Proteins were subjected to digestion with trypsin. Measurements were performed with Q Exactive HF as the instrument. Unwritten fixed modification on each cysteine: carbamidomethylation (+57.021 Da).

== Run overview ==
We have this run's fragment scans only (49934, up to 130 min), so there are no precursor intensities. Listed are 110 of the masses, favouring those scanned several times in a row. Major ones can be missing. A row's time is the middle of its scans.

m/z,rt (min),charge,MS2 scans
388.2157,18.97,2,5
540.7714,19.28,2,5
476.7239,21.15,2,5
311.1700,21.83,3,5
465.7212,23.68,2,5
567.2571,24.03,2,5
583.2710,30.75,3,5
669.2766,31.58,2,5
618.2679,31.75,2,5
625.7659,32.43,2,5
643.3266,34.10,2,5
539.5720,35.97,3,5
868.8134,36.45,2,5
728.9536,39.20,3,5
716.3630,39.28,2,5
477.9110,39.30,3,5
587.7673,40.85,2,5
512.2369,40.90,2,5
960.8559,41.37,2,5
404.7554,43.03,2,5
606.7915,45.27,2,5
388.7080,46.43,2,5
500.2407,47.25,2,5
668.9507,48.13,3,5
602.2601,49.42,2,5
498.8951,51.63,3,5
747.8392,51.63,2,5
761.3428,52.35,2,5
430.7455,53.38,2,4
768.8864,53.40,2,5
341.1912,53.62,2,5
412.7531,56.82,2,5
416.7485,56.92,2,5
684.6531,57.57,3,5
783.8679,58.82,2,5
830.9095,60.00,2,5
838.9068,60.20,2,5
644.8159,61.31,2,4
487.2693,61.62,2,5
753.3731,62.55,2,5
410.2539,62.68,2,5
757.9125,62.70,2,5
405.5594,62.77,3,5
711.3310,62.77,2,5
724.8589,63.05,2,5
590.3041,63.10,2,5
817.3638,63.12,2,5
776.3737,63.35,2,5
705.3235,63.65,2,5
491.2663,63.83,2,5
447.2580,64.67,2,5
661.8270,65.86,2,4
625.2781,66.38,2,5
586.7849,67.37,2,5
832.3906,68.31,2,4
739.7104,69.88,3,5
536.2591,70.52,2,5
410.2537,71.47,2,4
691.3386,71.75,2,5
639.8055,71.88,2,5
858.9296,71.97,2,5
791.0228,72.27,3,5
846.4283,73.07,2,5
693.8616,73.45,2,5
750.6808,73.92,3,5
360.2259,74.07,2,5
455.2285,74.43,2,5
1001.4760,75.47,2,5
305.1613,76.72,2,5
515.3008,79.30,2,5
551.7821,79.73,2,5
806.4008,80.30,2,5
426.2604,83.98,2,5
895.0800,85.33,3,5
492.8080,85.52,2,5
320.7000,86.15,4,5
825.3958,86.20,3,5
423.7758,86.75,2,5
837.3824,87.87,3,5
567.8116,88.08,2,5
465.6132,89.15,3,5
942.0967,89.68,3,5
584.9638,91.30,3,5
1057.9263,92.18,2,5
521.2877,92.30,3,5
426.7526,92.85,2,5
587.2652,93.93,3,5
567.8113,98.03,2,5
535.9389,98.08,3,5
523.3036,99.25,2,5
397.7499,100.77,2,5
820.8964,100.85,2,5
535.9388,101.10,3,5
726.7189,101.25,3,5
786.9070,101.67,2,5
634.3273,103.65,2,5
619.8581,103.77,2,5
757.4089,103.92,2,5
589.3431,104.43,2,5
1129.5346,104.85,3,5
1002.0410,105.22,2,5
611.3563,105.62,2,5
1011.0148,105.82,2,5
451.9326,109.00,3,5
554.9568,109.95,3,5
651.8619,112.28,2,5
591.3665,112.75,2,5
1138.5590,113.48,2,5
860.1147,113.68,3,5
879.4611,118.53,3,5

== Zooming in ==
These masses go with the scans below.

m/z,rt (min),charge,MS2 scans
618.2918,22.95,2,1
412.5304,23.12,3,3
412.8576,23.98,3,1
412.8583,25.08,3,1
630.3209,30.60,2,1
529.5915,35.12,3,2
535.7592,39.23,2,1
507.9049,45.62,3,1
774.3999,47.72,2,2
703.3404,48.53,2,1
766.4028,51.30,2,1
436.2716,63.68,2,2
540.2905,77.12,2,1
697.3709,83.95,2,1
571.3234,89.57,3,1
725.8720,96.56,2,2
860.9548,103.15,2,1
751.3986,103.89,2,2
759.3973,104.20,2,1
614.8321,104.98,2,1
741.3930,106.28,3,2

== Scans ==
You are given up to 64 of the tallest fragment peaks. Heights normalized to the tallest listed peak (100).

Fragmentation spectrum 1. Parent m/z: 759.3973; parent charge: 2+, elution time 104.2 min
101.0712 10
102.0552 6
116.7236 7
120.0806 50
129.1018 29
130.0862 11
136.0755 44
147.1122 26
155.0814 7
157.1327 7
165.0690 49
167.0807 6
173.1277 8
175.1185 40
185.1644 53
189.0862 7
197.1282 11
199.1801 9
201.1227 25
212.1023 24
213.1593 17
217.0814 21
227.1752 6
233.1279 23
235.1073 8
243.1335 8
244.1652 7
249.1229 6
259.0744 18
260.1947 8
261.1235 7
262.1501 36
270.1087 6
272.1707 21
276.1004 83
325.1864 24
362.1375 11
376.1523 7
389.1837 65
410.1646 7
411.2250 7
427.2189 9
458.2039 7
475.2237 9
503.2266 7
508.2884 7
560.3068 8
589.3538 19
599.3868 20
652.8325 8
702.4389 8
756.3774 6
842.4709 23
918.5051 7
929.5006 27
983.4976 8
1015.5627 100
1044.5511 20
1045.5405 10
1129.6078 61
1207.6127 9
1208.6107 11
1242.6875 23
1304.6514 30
Matches:
1) M(+15.99)QLNP(+15.99)AEISELIK: 0.60
2) another sequence or form: 0.40
Peak annotations:
101.0712,imm Q
102.0552,imm E
129.1018,y1-H2O
130.0862,y1-NH3
147.1122,y1
212.1023,b2-CH4SO
259.0744,b2-NH3
260.1947,y2
276.1004,b2
325.1864,b3-CH4SO
389.1837,b3
427.2189,internal-P(+15.99)AEI
503.2266,b4
508.2884,y9++
589.3538,y5
702.4389,y6
1015.5627,y9
1129.6078,y10
1242.6875,y11

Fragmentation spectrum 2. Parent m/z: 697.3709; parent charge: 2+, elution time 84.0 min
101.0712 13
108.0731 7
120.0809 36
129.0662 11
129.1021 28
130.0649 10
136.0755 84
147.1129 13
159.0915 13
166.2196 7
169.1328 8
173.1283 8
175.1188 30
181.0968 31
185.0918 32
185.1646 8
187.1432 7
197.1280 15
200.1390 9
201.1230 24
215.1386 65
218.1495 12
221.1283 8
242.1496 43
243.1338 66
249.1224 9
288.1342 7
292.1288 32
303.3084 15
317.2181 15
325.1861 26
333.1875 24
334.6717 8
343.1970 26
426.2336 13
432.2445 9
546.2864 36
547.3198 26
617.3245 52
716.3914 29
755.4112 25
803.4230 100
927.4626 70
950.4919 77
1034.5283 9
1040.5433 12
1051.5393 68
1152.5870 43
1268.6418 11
Matches:
1) GALTTFSVANDVAK: 0.75
2) another sequence or form: 0.25
Peak annotations:
101.0712,a2
120.0809,imm F
129.0662,b2
129.1021,y1-H2O
147.1129,y1
187.1432,internal-LT-CO
197.1280,internal-LT-H2O
200.1390,y2-H2O
201.1230,y2-NH3
215.1386,internal-LT
218.1495,y2
221.1283,internal-TF-CO
242.1496,b3
249.1224,internal-TF
317.2181,y3
325.1861,b4-H2O
343.1970,b4
426.2336,b5-H2O
432.2445,y4
546.2864,y5
617.3245,y6
716.3914,y7
803.4230,y8
950.4919,y9
1051.5393,y10
1152.5870,y11

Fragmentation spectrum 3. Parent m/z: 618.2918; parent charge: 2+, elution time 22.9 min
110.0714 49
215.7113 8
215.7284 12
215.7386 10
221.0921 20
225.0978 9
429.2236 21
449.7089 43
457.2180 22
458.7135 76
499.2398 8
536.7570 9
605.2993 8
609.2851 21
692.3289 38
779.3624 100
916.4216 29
Matches:
1) YGVHSSGNATSR: 0.99
Peak annotations:
110.0714,imm H
221.0921,b2
225.0978,internal-HS
429.2236,a4
449.7089,y9-H2O++
457.2180,b4
458.7135,y9++
499.2398,y10-H2O++
536.7570,y11++
605.2993,y6
609.2851,prec-H2O++
692.3289,y7
779.3624,y8
916.4216,y9

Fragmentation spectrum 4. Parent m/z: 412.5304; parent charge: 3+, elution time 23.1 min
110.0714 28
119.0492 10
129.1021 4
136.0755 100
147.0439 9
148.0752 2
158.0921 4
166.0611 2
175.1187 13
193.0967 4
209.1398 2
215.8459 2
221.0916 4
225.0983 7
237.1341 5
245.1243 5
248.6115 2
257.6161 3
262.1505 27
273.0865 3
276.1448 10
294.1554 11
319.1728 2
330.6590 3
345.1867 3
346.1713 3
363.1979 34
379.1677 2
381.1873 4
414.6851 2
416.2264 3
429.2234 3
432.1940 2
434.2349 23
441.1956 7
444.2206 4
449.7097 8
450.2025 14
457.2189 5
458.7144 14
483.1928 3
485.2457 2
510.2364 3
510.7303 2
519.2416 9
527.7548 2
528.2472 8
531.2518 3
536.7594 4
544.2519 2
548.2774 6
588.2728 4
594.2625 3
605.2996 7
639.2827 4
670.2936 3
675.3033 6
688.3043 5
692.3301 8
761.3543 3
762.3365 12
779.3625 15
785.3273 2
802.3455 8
Same neutral mass as scan 3, in a different charge state and at about the same time. The peaks in common include scan 3's b2, b4, y6, y7, y8, y9++ and y11++.
Matches:
1) YGVHSSGNATSR: 0.99
Peak annotations:
110.0714,imm H
136.0755,imm Y
158.0921,y1-NH3
175.1187,y1
193.0967,a2
209.1398,internal-VH-CO
221.0916,b2
225.0983,internal-HS
237.1341,internal-VH
245.1243,y2-NH3
262.1505,y2
294.1554,internal-GVH
345.1867,y3-H2O
346.1713,y3-NH3
363.1979,y3
381.1873,internal-GVHS
416.2264,y4-H2O
429.2234,a4
434.2349,y4
449.7097,y9-H2O++
450.2025,y9-NH3++
457.2189,b4
458.7144,y9++
527.7548,y11-H2O++
528.2472,y11-NH3++
531.2518,y5-NH3
536.7594,y11++
544.2519,b5
548.2774,y5
588.2728,y6-NH3
605.2996,y6
670.2936,b7-H2O
675.3033,y7-NH3
688.3043,b7
692.3301,y7
761.3543,y8-H2O
762.3365,y8-NH3
779.3625,y8
785.3273,b8-NH3
802.3455,b8

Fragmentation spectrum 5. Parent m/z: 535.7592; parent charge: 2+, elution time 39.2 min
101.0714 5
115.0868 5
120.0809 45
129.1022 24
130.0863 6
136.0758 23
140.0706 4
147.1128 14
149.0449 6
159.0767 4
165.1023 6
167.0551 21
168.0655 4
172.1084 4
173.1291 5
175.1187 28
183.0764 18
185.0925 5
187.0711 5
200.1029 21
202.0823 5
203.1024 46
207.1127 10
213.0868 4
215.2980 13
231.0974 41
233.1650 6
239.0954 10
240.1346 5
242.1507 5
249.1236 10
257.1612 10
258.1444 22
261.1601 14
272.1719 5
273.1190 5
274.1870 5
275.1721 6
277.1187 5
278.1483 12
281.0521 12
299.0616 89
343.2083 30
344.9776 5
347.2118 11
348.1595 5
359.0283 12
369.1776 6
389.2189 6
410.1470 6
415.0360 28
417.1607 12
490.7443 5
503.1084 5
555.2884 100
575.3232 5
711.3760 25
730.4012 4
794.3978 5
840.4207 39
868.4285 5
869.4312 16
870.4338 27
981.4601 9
Matches:
1) TEEGVPDAPR: 0.99
Peak annotations:
175.1187,y1
203.1024,a2
213.0868,b2-H2O
231.0974,b2
272.1719,y2
278.1483,y5++
343.2083,y3
369.1776,internal-GVPD
417.1607,b4
555.2884,y5
711.3760,y7
840.4207,y8

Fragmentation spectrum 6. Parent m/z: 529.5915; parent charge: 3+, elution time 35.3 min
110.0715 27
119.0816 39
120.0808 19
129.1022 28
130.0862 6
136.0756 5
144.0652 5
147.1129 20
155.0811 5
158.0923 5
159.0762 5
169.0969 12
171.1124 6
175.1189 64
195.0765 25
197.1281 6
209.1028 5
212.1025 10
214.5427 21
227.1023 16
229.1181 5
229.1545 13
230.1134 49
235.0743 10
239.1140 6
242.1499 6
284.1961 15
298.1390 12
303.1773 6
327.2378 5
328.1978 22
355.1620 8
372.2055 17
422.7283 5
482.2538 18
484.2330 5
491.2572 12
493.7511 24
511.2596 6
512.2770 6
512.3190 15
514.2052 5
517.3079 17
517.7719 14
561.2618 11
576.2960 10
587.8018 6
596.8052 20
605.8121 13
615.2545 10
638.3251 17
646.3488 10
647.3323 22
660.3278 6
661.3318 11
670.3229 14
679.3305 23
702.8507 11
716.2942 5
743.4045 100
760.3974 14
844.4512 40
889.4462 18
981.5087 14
Matches:
1) TQM(+15.99)SAAHTPEQITR: 0.99
Peak annotations:
110.0715,imm H
158.0923,y1-NH3
159.0762,internal-SA
175.1189,y1
209.1028,internal-AH
212.1025,b2-H2O
227.1023,internal-PE
230.1134,b2
235.0743,internal-M(+15.99)S
239.1140,internal-HT
242.1499,internal-QI
355.1620,internal-PEQ
372.2055,y6++
422.7283,y7++
482.2538,y8-H2O++
491.2572,y8++
517.3079,y4
517.7719,y9-H2O++
596.8052,y11-H2O++
605.8121,y11++
646.3488,y5
647.3323,y12-CH4SO++
670.3229,y12-H2O++
679.3305,y12++
743.4045,y6
844.4512,y7
981.5087,y8

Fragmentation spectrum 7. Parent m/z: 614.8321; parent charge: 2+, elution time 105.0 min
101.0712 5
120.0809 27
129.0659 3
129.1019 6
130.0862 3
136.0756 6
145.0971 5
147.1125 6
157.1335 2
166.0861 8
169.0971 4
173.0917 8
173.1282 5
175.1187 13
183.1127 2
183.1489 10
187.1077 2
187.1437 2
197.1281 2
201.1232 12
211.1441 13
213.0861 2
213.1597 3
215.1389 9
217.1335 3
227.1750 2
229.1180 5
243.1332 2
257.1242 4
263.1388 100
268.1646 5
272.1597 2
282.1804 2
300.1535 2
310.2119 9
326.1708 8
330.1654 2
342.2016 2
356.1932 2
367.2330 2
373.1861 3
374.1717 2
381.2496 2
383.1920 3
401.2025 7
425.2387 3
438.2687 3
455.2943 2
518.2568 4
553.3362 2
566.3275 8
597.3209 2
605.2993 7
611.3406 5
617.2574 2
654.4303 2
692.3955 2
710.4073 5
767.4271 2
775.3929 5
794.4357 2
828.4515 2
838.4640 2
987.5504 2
Matches:
1) ATIDPLVGAQPF: 0.99
Peak annotations:
101.0712,imm Q
120.0809,imm F
129.0659,internal-GA
145.0971,a2
166.0861,y1
173.0917,b2
183.1489,internal-PL-CO
187.1437,internal-TI-CO
197.1281,internal-TI-H2O
201.1232,internal-ID-CO
211.1441,internal-PL
213.0861,internal-DP
213.1597,internal-LV
215.1389,internal-TI
229.1180,internal-ID
257.1242,internal-GAQ
263.1388,y2
268.1646,b3-H2O
310.2119,internal-PLV
326.1708,internal-IDP
330.1654,internal-TID
356.1932,internal-VGAQ
367.2330,internal-PLVG
373.1861,y3-H2O
374.1717,y3-NH3
383.1920,b4-H2O
401.2025,b4
425.2387,internal-DPLV
438.2687,internal-PLVGA
566.3275,internal-PLVGAQ
611.3406,b6
692.3955,b7-H2O
710.4073,b7
767.4271,b8
838.4640,b9

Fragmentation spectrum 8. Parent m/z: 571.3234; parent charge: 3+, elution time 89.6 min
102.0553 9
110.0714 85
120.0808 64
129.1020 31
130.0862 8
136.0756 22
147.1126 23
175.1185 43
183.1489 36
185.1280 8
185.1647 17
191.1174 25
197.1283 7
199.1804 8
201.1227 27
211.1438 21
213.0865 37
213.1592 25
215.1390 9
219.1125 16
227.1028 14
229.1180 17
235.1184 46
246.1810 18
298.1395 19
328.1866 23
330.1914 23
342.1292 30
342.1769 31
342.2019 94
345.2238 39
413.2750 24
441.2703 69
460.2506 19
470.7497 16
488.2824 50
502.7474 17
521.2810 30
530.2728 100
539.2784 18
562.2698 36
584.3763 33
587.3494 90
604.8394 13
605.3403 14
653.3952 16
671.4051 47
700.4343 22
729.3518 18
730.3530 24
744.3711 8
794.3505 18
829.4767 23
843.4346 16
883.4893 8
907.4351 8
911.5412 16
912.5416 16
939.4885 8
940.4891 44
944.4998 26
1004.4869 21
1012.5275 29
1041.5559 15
Matches:
1) KALTGLSPDEIVNQVK: 0.99
Peak annotations:
102.0553,imm E
129.1020,y1-H2O
130.0862,y1-NH3
147.1126,y1
246.1810,y2
342.1292,internal-PDE
342.1769,internal-VNQ
342.2019,internal-EIV
488.2824,y4
521.2810,y9++
584.3763,b6
587.3494,y5
653.3952,b7-H2O
671.4051,b7
700.4343,y6
829.4767,y7
883.4893,b9
944.4998,y8
1012.5275,b10
1041.5559,y9

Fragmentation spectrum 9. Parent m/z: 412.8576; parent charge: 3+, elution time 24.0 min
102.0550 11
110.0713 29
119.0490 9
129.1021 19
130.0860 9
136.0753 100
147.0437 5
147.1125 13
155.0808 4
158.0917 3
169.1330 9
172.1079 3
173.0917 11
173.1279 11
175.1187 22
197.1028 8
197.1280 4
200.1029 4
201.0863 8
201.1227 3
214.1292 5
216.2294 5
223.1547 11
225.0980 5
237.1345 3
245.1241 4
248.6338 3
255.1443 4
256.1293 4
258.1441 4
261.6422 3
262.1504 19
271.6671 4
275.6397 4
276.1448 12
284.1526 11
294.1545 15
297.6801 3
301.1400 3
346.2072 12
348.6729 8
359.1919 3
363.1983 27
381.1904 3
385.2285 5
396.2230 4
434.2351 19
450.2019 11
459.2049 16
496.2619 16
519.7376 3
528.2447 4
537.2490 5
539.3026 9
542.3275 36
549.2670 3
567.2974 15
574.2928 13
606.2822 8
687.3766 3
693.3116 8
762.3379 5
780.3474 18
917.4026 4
Compared with scan 4, the neutral mass is about 0.98 Da heavier. Recurring here: that scan's y1, y2, y3 and y4. Shifted by that mass, divided by the ion's charge: that scan's y5 to 549.2670, y6 to 606.2822, y7 to 693.3116, y8 to 780.3474, y9++ to 459.2049.
Matches:
1) YGVHSSGN(+0.98)ATSR: 0.99
Peak annotations:
110.0713,imm H
136.0753,imm Y
155.0808,internal-AT-H2O
158.0917,y1-NH3
173.0917,internal-AT
175.1187,y1
197.1028,internal-HS-CO
225.0980,internal-HS
237.1345,internal-VH
245.1241,y2-NH3
262.1504,y2
294.1545,internal-GVH
363.1983,y3
381.1904,internal-GVHS
434.2351,y4
450.2019,y9-H2O++
459.2049,y9++
528.2447,y11-H2O++
537.2490,y11++
549.2670,y5
606.2822,y6
693.3116,y7
762.3379,y8-H2O
780.3474,y8
917.4026,y9

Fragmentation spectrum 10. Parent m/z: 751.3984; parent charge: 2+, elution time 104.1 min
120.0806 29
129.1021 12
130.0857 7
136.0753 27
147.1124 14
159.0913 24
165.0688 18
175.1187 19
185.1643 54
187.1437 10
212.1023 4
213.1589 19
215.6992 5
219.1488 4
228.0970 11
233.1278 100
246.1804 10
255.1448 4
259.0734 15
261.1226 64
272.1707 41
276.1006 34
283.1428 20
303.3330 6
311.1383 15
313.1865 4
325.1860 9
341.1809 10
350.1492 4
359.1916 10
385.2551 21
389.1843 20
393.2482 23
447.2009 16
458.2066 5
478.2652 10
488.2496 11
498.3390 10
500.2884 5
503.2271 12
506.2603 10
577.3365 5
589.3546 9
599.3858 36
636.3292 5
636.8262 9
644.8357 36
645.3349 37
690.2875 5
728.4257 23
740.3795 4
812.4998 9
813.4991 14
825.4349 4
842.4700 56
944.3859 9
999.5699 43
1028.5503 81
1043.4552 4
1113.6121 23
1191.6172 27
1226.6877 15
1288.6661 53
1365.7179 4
Matches:
1) M(+15.99)QLNPAEISELIK: 0.90
Peak annotations:
129.1021,y1-H2O
130.0857,y1-NH3
147.1124,y1
212.1023,b2-CH4SO
259.0734,b2-NH3
276.1006,b2
325.1860,b3-CH4SO
389.1843,b3
500.2884,y9++
503.2271,b4
589.3546,y5
999.5699,y9
1113.6121,y10
1226.6877,y11
Probably co-isolated: VIPYWNETILPR, 2+, precursor 750.91. Ions: y1 175.1187, b2 213.1589, y2 272.1707, y3 385.2551, y4 498.3390, y5 599.3858, y6 728.4257, y7 842.4700, y8 1028.5503, y9 1191.6172, y10 1288.6661

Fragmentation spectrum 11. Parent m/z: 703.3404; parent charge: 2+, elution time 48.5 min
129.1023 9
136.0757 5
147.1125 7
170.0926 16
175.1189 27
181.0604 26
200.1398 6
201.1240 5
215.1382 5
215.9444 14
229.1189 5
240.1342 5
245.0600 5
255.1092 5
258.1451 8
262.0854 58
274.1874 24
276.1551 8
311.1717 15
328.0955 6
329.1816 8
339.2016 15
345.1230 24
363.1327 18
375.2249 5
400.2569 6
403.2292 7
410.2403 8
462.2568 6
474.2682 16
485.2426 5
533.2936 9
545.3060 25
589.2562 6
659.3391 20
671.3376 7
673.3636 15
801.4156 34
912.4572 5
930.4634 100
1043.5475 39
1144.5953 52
Matches:
1) NM(+15.99)TIEQQAAEVR: 0.99
Peak annotations:
175.1189,y1
201.1240,internal-EV-CO
215.1382,internal-TI
229.1189,internal-EV
245.0600,b2-NH3
262.0854,b2
274.1874,y2
345.1230,b3-H2O
363.1327,b3
403.2292,y3
474.2682,y4
545.3060,y5
671.3376,prec-CH4SO++
673.3636,y6
801.4156,y7
912.4572,y8-H2O
930.4634,y8
1043.5475,y9
1144.5953,y10

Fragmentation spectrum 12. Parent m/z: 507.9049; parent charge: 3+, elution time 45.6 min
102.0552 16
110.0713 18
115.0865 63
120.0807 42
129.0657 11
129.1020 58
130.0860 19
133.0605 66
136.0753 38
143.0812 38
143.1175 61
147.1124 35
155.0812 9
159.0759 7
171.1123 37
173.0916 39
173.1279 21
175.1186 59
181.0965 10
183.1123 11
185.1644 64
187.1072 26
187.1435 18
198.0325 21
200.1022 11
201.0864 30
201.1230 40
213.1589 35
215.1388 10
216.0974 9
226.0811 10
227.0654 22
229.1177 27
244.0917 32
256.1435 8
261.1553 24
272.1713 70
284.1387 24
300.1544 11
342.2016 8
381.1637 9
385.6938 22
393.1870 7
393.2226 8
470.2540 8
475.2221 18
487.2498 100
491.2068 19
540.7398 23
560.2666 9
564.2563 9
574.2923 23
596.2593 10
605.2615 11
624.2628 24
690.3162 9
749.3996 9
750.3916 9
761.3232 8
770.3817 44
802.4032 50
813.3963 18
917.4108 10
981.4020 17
Matches:
1) AAGIEVGYHGADM(+15.99)SK: 0.99
Peak annotations:
102.0552,imm E
110.0713,imm H
115.0865,a2
129.1020,y1-H2O
130.0860,y1-NH3
136.0753,imm Y
143.0812,b2
147.1124,y1
200.1022,b3
244.0917,internal-GAD
300.1544,internal-GIE
342.2016,internal-IEV
381.1637,y7++
491.2068,y9++
540.7398,y10++
560.2666,y6-CH4SO
596.2593,y11-H2O++
605.2615,y11++
624.2628,y6
690.3162,y13++
761.3232,y7
917.4108,y9-CH4SO
981.4020,y9

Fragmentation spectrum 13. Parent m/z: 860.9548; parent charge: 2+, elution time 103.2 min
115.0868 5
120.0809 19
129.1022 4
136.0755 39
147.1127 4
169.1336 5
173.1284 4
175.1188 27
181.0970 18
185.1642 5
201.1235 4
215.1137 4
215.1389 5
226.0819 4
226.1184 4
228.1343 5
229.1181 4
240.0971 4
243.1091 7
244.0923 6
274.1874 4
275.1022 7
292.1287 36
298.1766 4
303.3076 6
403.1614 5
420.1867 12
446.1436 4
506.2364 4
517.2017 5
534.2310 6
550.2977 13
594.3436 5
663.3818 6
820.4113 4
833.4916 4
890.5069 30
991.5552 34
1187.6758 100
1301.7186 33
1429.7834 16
Matches:
1) YQQNPVTGGLIFIDR: 0.99
Peak annotations:
120.0809,imm F
136.0755,imm Y
173.1284,internal-VT-CO
175.1188,y1
201.1235,internal-VT
215.1137,internal-QN-CO
228.1343,internal-GGL
229.1181,internal-ID
243.1091,internal-QN
275.1022,b2-NH3
292.1287,b2
298.1766,internal-PVT
403.1614,b3-NH3
420.1867,b3
506.2364,a4
517.2017,b4-NH3
534.2310,b4
550.2977,y4
594.3436,y11++
663.3818,y5
833.4916,y7
890.5069,y8
991.5552,y9
1187.6758,y11
1301.7186,y12
1429.7834,y13

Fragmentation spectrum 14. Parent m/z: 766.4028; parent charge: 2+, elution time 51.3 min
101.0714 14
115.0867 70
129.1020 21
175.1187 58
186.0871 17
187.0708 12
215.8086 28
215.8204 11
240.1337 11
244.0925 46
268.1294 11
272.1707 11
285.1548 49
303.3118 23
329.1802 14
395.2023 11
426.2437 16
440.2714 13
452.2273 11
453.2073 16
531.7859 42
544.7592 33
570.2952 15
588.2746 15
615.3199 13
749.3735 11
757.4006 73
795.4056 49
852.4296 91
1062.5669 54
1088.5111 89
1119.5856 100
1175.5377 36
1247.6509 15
Matches:
1) QGVQGPIGPQGSPGPR: 0.99
Peak annotations:
101.0714,a1
175.1187,y1
186.0871,b2
268.1294,b3-NH3
272.1707,y2
285.1548,b3
395.2023,b4-H2O
426.2437,y4
452.2273,b5-H2O
453.2073,b5-NH3
531.7859,y11++
570.2952,y6
615.3199,y13-H2O++
757.4006,prec-H2O++
795.4056,y8
852.4296,y9
1062.5669,y11
1119.5856,y12
1247.6509,y13

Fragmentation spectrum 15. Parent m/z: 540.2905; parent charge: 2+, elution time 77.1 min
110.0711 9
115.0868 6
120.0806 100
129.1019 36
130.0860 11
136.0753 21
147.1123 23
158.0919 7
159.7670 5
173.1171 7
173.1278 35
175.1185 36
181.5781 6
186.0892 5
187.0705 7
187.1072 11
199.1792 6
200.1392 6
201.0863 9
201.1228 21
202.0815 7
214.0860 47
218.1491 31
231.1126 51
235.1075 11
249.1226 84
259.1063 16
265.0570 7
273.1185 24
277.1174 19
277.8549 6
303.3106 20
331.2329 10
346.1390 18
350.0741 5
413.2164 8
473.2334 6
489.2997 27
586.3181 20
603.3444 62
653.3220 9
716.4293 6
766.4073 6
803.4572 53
Matches:
1) EFSLNSAIAK: 0.99
Peak annotations:
120.0806,imm F
129.1019,y1-H2O
130.0860,y1-NH3
147.1123,y1
200.1392,y2-H2O
201.1228,y2-NH3
202.0815,internal-NS
218.1491,y2
235.1075,internal-FS
249.1226,a2
259.1063,b2-H2O
273.1185,internal-NSA
277.1174,b2
331.2329,y3
346.1390,b3-H2O
489.2997,y5
586.3181,y6-NH3
603.3444,y6
716.4293,y7
803.4572,y8

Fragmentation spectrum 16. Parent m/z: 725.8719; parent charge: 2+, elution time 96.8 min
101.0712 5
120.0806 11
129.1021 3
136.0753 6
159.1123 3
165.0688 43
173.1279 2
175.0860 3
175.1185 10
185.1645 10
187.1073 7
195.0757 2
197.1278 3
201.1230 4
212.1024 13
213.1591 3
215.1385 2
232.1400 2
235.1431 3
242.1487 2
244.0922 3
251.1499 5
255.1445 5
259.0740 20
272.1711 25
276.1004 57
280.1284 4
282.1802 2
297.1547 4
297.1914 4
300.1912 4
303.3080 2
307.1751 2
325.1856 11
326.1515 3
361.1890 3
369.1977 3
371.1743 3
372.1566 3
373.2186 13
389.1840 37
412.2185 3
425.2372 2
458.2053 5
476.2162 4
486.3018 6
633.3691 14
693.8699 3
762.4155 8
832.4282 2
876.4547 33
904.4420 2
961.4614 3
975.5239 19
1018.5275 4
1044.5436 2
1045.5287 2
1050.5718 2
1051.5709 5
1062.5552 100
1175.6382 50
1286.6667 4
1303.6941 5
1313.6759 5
Matches:
1) M(+15.99)QISVNEFLTPR: 0.99
Peak annotations:
101.0712,imm Q
120.0806,imm F
159.1123,internal-SV-CO
173.1279,internal-IS-CO
175.1185,y1
187.1073,internal-SV
197.1278,internal-LT-H2O
201.1230,internal-IS
212.1024,b2-CH4SO
215.1385,internal-LT
242.1487,internal-QI
244.0922,internal-NE
255.1445,y2-NH3
259.0740,b2-NH3
272.1711,y2
276.1004,b2
282.1802,internal-ISV-H2O
300.1912,internal-ISV
325.1856,b3-CH4SO
361.1890,a3
371.1743,b3-H2O
372.1566,b3-NH3
373.2186,y3
389.1840,b3
412.2185,b4-CH4SO
458.2053,b4-H2O
476.2162,b4
486.3018,y4
633.3691,y5
693.8699,prec-CH4SO++
762.4155,y6
876.4547,y7
975.5239,y8
1044.5436,y9-H2O
1045.5287,y9-NH3
1062.5552,y9
1175.6382,y10
1286.6667,y11-NH3
1303.6941,y11

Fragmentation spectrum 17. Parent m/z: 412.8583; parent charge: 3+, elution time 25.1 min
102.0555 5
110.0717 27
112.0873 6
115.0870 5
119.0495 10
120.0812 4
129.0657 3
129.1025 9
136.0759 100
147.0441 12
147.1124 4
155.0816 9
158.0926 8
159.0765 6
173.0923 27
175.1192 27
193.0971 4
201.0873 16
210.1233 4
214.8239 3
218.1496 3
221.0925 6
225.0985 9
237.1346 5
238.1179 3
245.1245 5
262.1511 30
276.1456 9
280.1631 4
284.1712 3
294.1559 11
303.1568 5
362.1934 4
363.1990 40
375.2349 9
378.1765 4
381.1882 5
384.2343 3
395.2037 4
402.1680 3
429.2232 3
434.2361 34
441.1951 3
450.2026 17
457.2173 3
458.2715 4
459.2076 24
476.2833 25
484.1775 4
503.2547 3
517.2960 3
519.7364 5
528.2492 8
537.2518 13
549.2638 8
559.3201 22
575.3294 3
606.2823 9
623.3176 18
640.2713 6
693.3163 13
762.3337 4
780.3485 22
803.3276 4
The same precursor as scan 9. Shared peaks include that scan's y3, y4, y5, y6, y7, y8, y9++ and y11++.
Matches:
1) YGVHSSGN(+0.98)ATSR: 0.99
Peak annotations:
110.0717,imm H
112.0873,imm R-NH3
136.0759,imm Y
155.0816,internal-AT-H2O
158.0926,y1-NH3
173.0923,internal-AT
175.1192,y1
193.0971,a2
221.0925,b2
225.0985,internal-HS
237.1346,internal-VH
245.1245,y2-NH3
262.1511,y2
294.1559,internal-GVH
363.1990,y3
381.1882,internal-GVHS
402.1680,b8++
429.2232,a4
434.2361,y4
450.2026,y9-H2O++
457.2173,b4
459.2076,y9++
528.2492,y11-H2O++
537.2518,y11++
549.2638,y5
606.2823,y6
693.3163,y7
762.3337,y8-H2O
780.3485,y8
803.3276,b8

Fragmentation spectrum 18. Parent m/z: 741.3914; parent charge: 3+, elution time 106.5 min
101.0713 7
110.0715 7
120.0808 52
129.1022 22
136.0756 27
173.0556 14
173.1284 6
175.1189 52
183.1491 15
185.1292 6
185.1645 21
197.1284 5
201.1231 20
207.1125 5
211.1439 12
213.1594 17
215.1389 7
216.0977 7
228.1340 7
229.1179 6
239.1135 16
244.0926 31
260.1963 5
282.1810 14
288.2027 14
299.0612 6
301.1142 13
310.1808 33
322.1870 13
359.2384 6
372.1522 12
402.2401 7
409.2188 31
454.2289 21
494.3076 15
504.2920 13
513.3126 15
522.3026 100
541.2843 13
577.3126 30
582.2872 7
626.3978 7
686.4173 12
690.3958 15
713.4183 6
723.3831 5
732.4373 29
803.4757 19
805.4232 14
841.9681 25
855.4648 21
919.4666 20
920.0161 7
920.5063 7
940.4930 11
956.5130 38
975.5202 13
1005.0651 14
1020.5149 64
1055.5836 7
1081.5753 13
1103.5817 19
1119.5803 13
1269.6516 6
Matches:
1) HTAVIPIAGDQVTNDIAM(+15.99)ALR: 0.99
Peak annotations:
101.0713,imm Q
110.0715,imm H
173.0556,internal-GD
173.1284,internal-VT-CO
175.1189,y1
183.1491,internal-IP-CO
185.1292,internal-IA
185.1645,internal-VI-CO
201.1231,internal-VT
211.1439,internal-IP
213.1594,internal-VI
216.0977,internal-TN
228.1340,internal-QV
229.1179,internal-DI
239.1135,b2
244.0926,internal-DQ
282.1810,internal-PIA
288.2027,y2
301.1142,internal-GDQ
310.1808,b6++
359.2384,y3
372.1522,internal-AGDQ
402.2401,b8++
409.2188,b4
454.2289,internal-PIAGD
494.3076,a5
504.2920,b5-H2O
513.3126,y5-CH4SO
522.3026,b5
577.3126,y5
582.2872,internal-PIAGDQ
626.3978,y6-CH4SO
690.3958,y6
732.4373,b7
803.4757,b8
805.4232,y7
855.4648,y8-CH4SO
919.4666,y8
956.5130,y9-CH4SO
975.5202,b10
1020.5149,y9
1055.5836,y10-CH4SO
1103.5817,b11
1119.5803,y10

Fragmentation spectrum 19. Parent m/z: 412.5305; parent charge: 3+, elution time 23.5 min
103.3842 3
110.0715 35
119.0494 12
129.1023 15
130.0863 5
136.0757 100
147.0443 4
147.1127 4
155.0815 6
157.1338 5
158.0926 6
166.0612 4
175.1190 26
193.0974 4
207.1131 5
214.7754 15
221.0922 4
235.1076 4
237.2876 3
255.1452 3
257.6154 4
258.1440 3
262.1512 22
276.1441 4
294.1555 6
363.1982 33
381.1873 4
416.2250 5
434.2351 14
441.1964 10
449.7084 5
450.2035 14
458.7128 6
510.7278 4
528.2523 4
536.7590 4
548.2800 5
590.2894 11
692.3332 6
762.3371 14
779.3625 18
The same precursor as scan 4 and at about the same time. Recurring here: that scan's y2, y3, y4, y5, y7, y8, y9++ and y11++.
Matches:
1) YGVHSSGNATSR: 0.99
Peak annotations:
110.0715,imm H
136.0757,imm Y
158.0926,y1-NH3
175.1190,y1
193.0974,a2
221.0922,b2
262.1512,y2
294.1555,internal-GVH
363.1982,y3
381.1873,internal-GVHS
416.2250,y4-H2O
434.2351,y4
449.7084,y9-H2O++
450.2035,y9-NH3++
458.7128,y9++
528.2523,y11-NH3++
536.7590,y11++
548.2800,y5
692.3332,y7
762.3371,y8-NH3
779.3625,y8

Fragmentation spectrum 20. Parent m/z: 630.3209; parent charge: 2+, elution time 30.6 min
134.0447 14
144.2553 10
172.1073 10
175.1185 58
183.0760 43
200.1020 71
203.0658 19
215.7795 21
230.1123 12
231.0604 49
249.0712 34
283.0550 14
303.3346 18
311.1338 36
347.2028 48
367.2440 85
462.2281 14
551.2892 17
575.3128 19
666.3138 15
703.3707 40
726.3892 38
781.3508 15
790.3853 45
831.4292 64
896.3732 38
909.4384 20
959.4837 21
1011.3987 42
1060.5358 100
Matches:
1) AQTQQQLDATR: 0.99
Peak annotations:
172.1073,a2
175.1185,y1
183.0760,b2-NH3
200.1020,b2
230.1123,internal-QT
347.2028,y3
462.2281,y4
575.3128,y5
703.3707,y6
831.4292,y7
959.4837,y8
1060.5358,y9

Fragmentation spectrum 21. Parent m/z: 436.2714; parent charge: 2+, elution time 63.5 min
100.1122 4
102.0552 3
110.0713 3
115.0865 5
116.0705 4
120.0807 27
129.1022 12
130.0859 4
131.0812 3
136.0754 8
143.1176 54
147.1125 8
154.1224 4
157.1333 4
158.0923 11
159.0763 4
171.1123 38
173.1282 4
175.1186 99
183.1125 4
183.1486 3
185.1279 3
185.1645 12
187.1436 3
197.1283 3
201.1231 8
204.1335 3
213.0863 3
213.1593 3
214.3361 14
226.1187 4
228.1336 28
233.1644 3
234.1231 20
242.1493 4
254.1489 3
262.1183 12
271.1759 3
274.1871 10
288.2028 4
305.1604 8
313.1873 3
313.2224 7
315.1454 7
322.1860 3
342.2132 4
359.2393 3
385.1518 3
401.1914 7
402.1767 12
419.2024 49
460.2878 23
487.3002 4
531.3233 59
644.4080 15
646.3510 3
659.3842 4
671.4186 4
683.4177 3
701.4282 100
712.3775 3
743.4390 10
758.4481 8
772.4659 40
Matches:
1) VAGLATALR: 0.99
Peak annotations:
143.1176,a2
157.1333,internal-LA-CO
158.0923,y1-NH3
171.1123,b2
175.1186,y1
185.1279,internal-LA
228.1336,b3
242.1493,internal-AGL
271.1759,y2-NH3
288.2028,y2
313.1873,internal-AGLA
342.2132,y3-NH3
359.2393,y3
460.2878,y4
531.3233,y5
644.4080,y6
683.4177,y7-H2O
701.4282,y7
772.4659,y8

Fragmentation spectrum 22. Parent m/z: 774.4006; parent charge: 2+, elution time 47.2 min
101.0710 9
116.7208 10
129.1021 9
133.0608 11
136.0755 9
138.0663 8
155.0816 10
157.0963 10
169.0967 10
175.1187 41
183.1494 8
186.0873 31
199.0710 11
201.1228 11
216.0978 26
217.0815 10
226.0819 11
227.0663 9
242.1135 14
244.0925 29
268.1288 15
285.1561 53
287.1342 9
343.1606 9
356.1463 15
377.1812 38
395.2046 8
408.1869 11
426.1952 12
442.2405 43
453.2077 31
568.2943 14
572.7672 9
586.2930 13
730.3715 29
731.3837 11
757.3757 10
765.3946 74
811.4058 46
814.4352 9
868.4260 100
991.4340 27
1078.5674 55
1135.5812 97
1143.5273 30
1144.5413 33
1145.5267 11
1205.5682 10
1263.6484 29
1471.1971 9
Relative to scan 14, the neutral mass is about 16.00 Da heavier. Shared peaks include scan 14's b2, b3 and y1. Moved by the same mass: that scan's y4 to 442.2405, y6 to 586.2930, y8 to 811.4058, y9 to 868.4260, y11 to 1078.5674.
Matches:
1) QGVQGPIGPQGSP(+15.99)GPR: 0.70
2) another sequence or form: 0.30
Peak annotations:
101.0710,a1
129.1021,internal-GV-CO
155.0816,internal-GP
157.0963,internal-GV
175.1187,y1
186.0873,b2
268.1288,b3-NH3
285.1561,b3
395.2046,b4-H2O
442.2405,y4
453.2077,b5-NH3
568.2943,y12++
586.2930,y6
765.3946,prec-H2O++
811.4058,y8
868.4260,y9
1078.5674,y11
1135.5812,y12
1263.6484,y13

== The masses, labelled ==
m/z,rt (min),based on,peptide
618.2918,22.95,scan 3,YGVHSSGNATSR
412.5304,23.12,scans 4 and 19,YGVHSSGNATSR
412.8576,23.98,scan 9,YGVHSSGN(+0.98)ATSR
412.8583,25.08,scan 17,YGVHSSGN(+0.98)ATSR
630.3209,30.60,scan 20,AQTQQQLDATR
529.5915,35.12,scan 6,TQM(+15.99)SAAHTPEQITR
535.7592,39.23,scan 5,TEEGVPDAPR
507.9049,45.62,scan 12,AAGIEVGYHGADM(+15.99)SK
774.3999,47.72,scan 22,QGVQGPIGPQGSP(+15.99)GPR (uncertain)
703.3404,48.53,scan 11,NM(+15.99)TIEQQAAEVR
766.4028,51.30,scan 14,QGVQGPIGPQGSPGPR
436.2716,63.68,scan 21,VAGLATALR
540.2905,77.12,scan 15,EFSLNSAIAK
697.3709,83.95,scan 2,GALTTFSVANDVAK (uncertain)
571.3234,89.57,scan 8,KALTGLSPDEIVNQVK
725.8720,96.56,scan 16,M(+15.99)QISVNEFLTPR
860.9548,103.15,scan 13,YQQNPVTGGLIFIDR
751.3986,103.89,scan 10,M(+15.99)QLNPAEISELIK
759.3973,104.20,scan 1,M(+15.99)QLNP(+15.99)AEISELIK (uncertain)
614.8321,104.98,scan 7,ATIDPLVGAQPF
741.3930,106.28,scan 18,HTAVIPIAGDQVTNDIAM(+15.99)ALR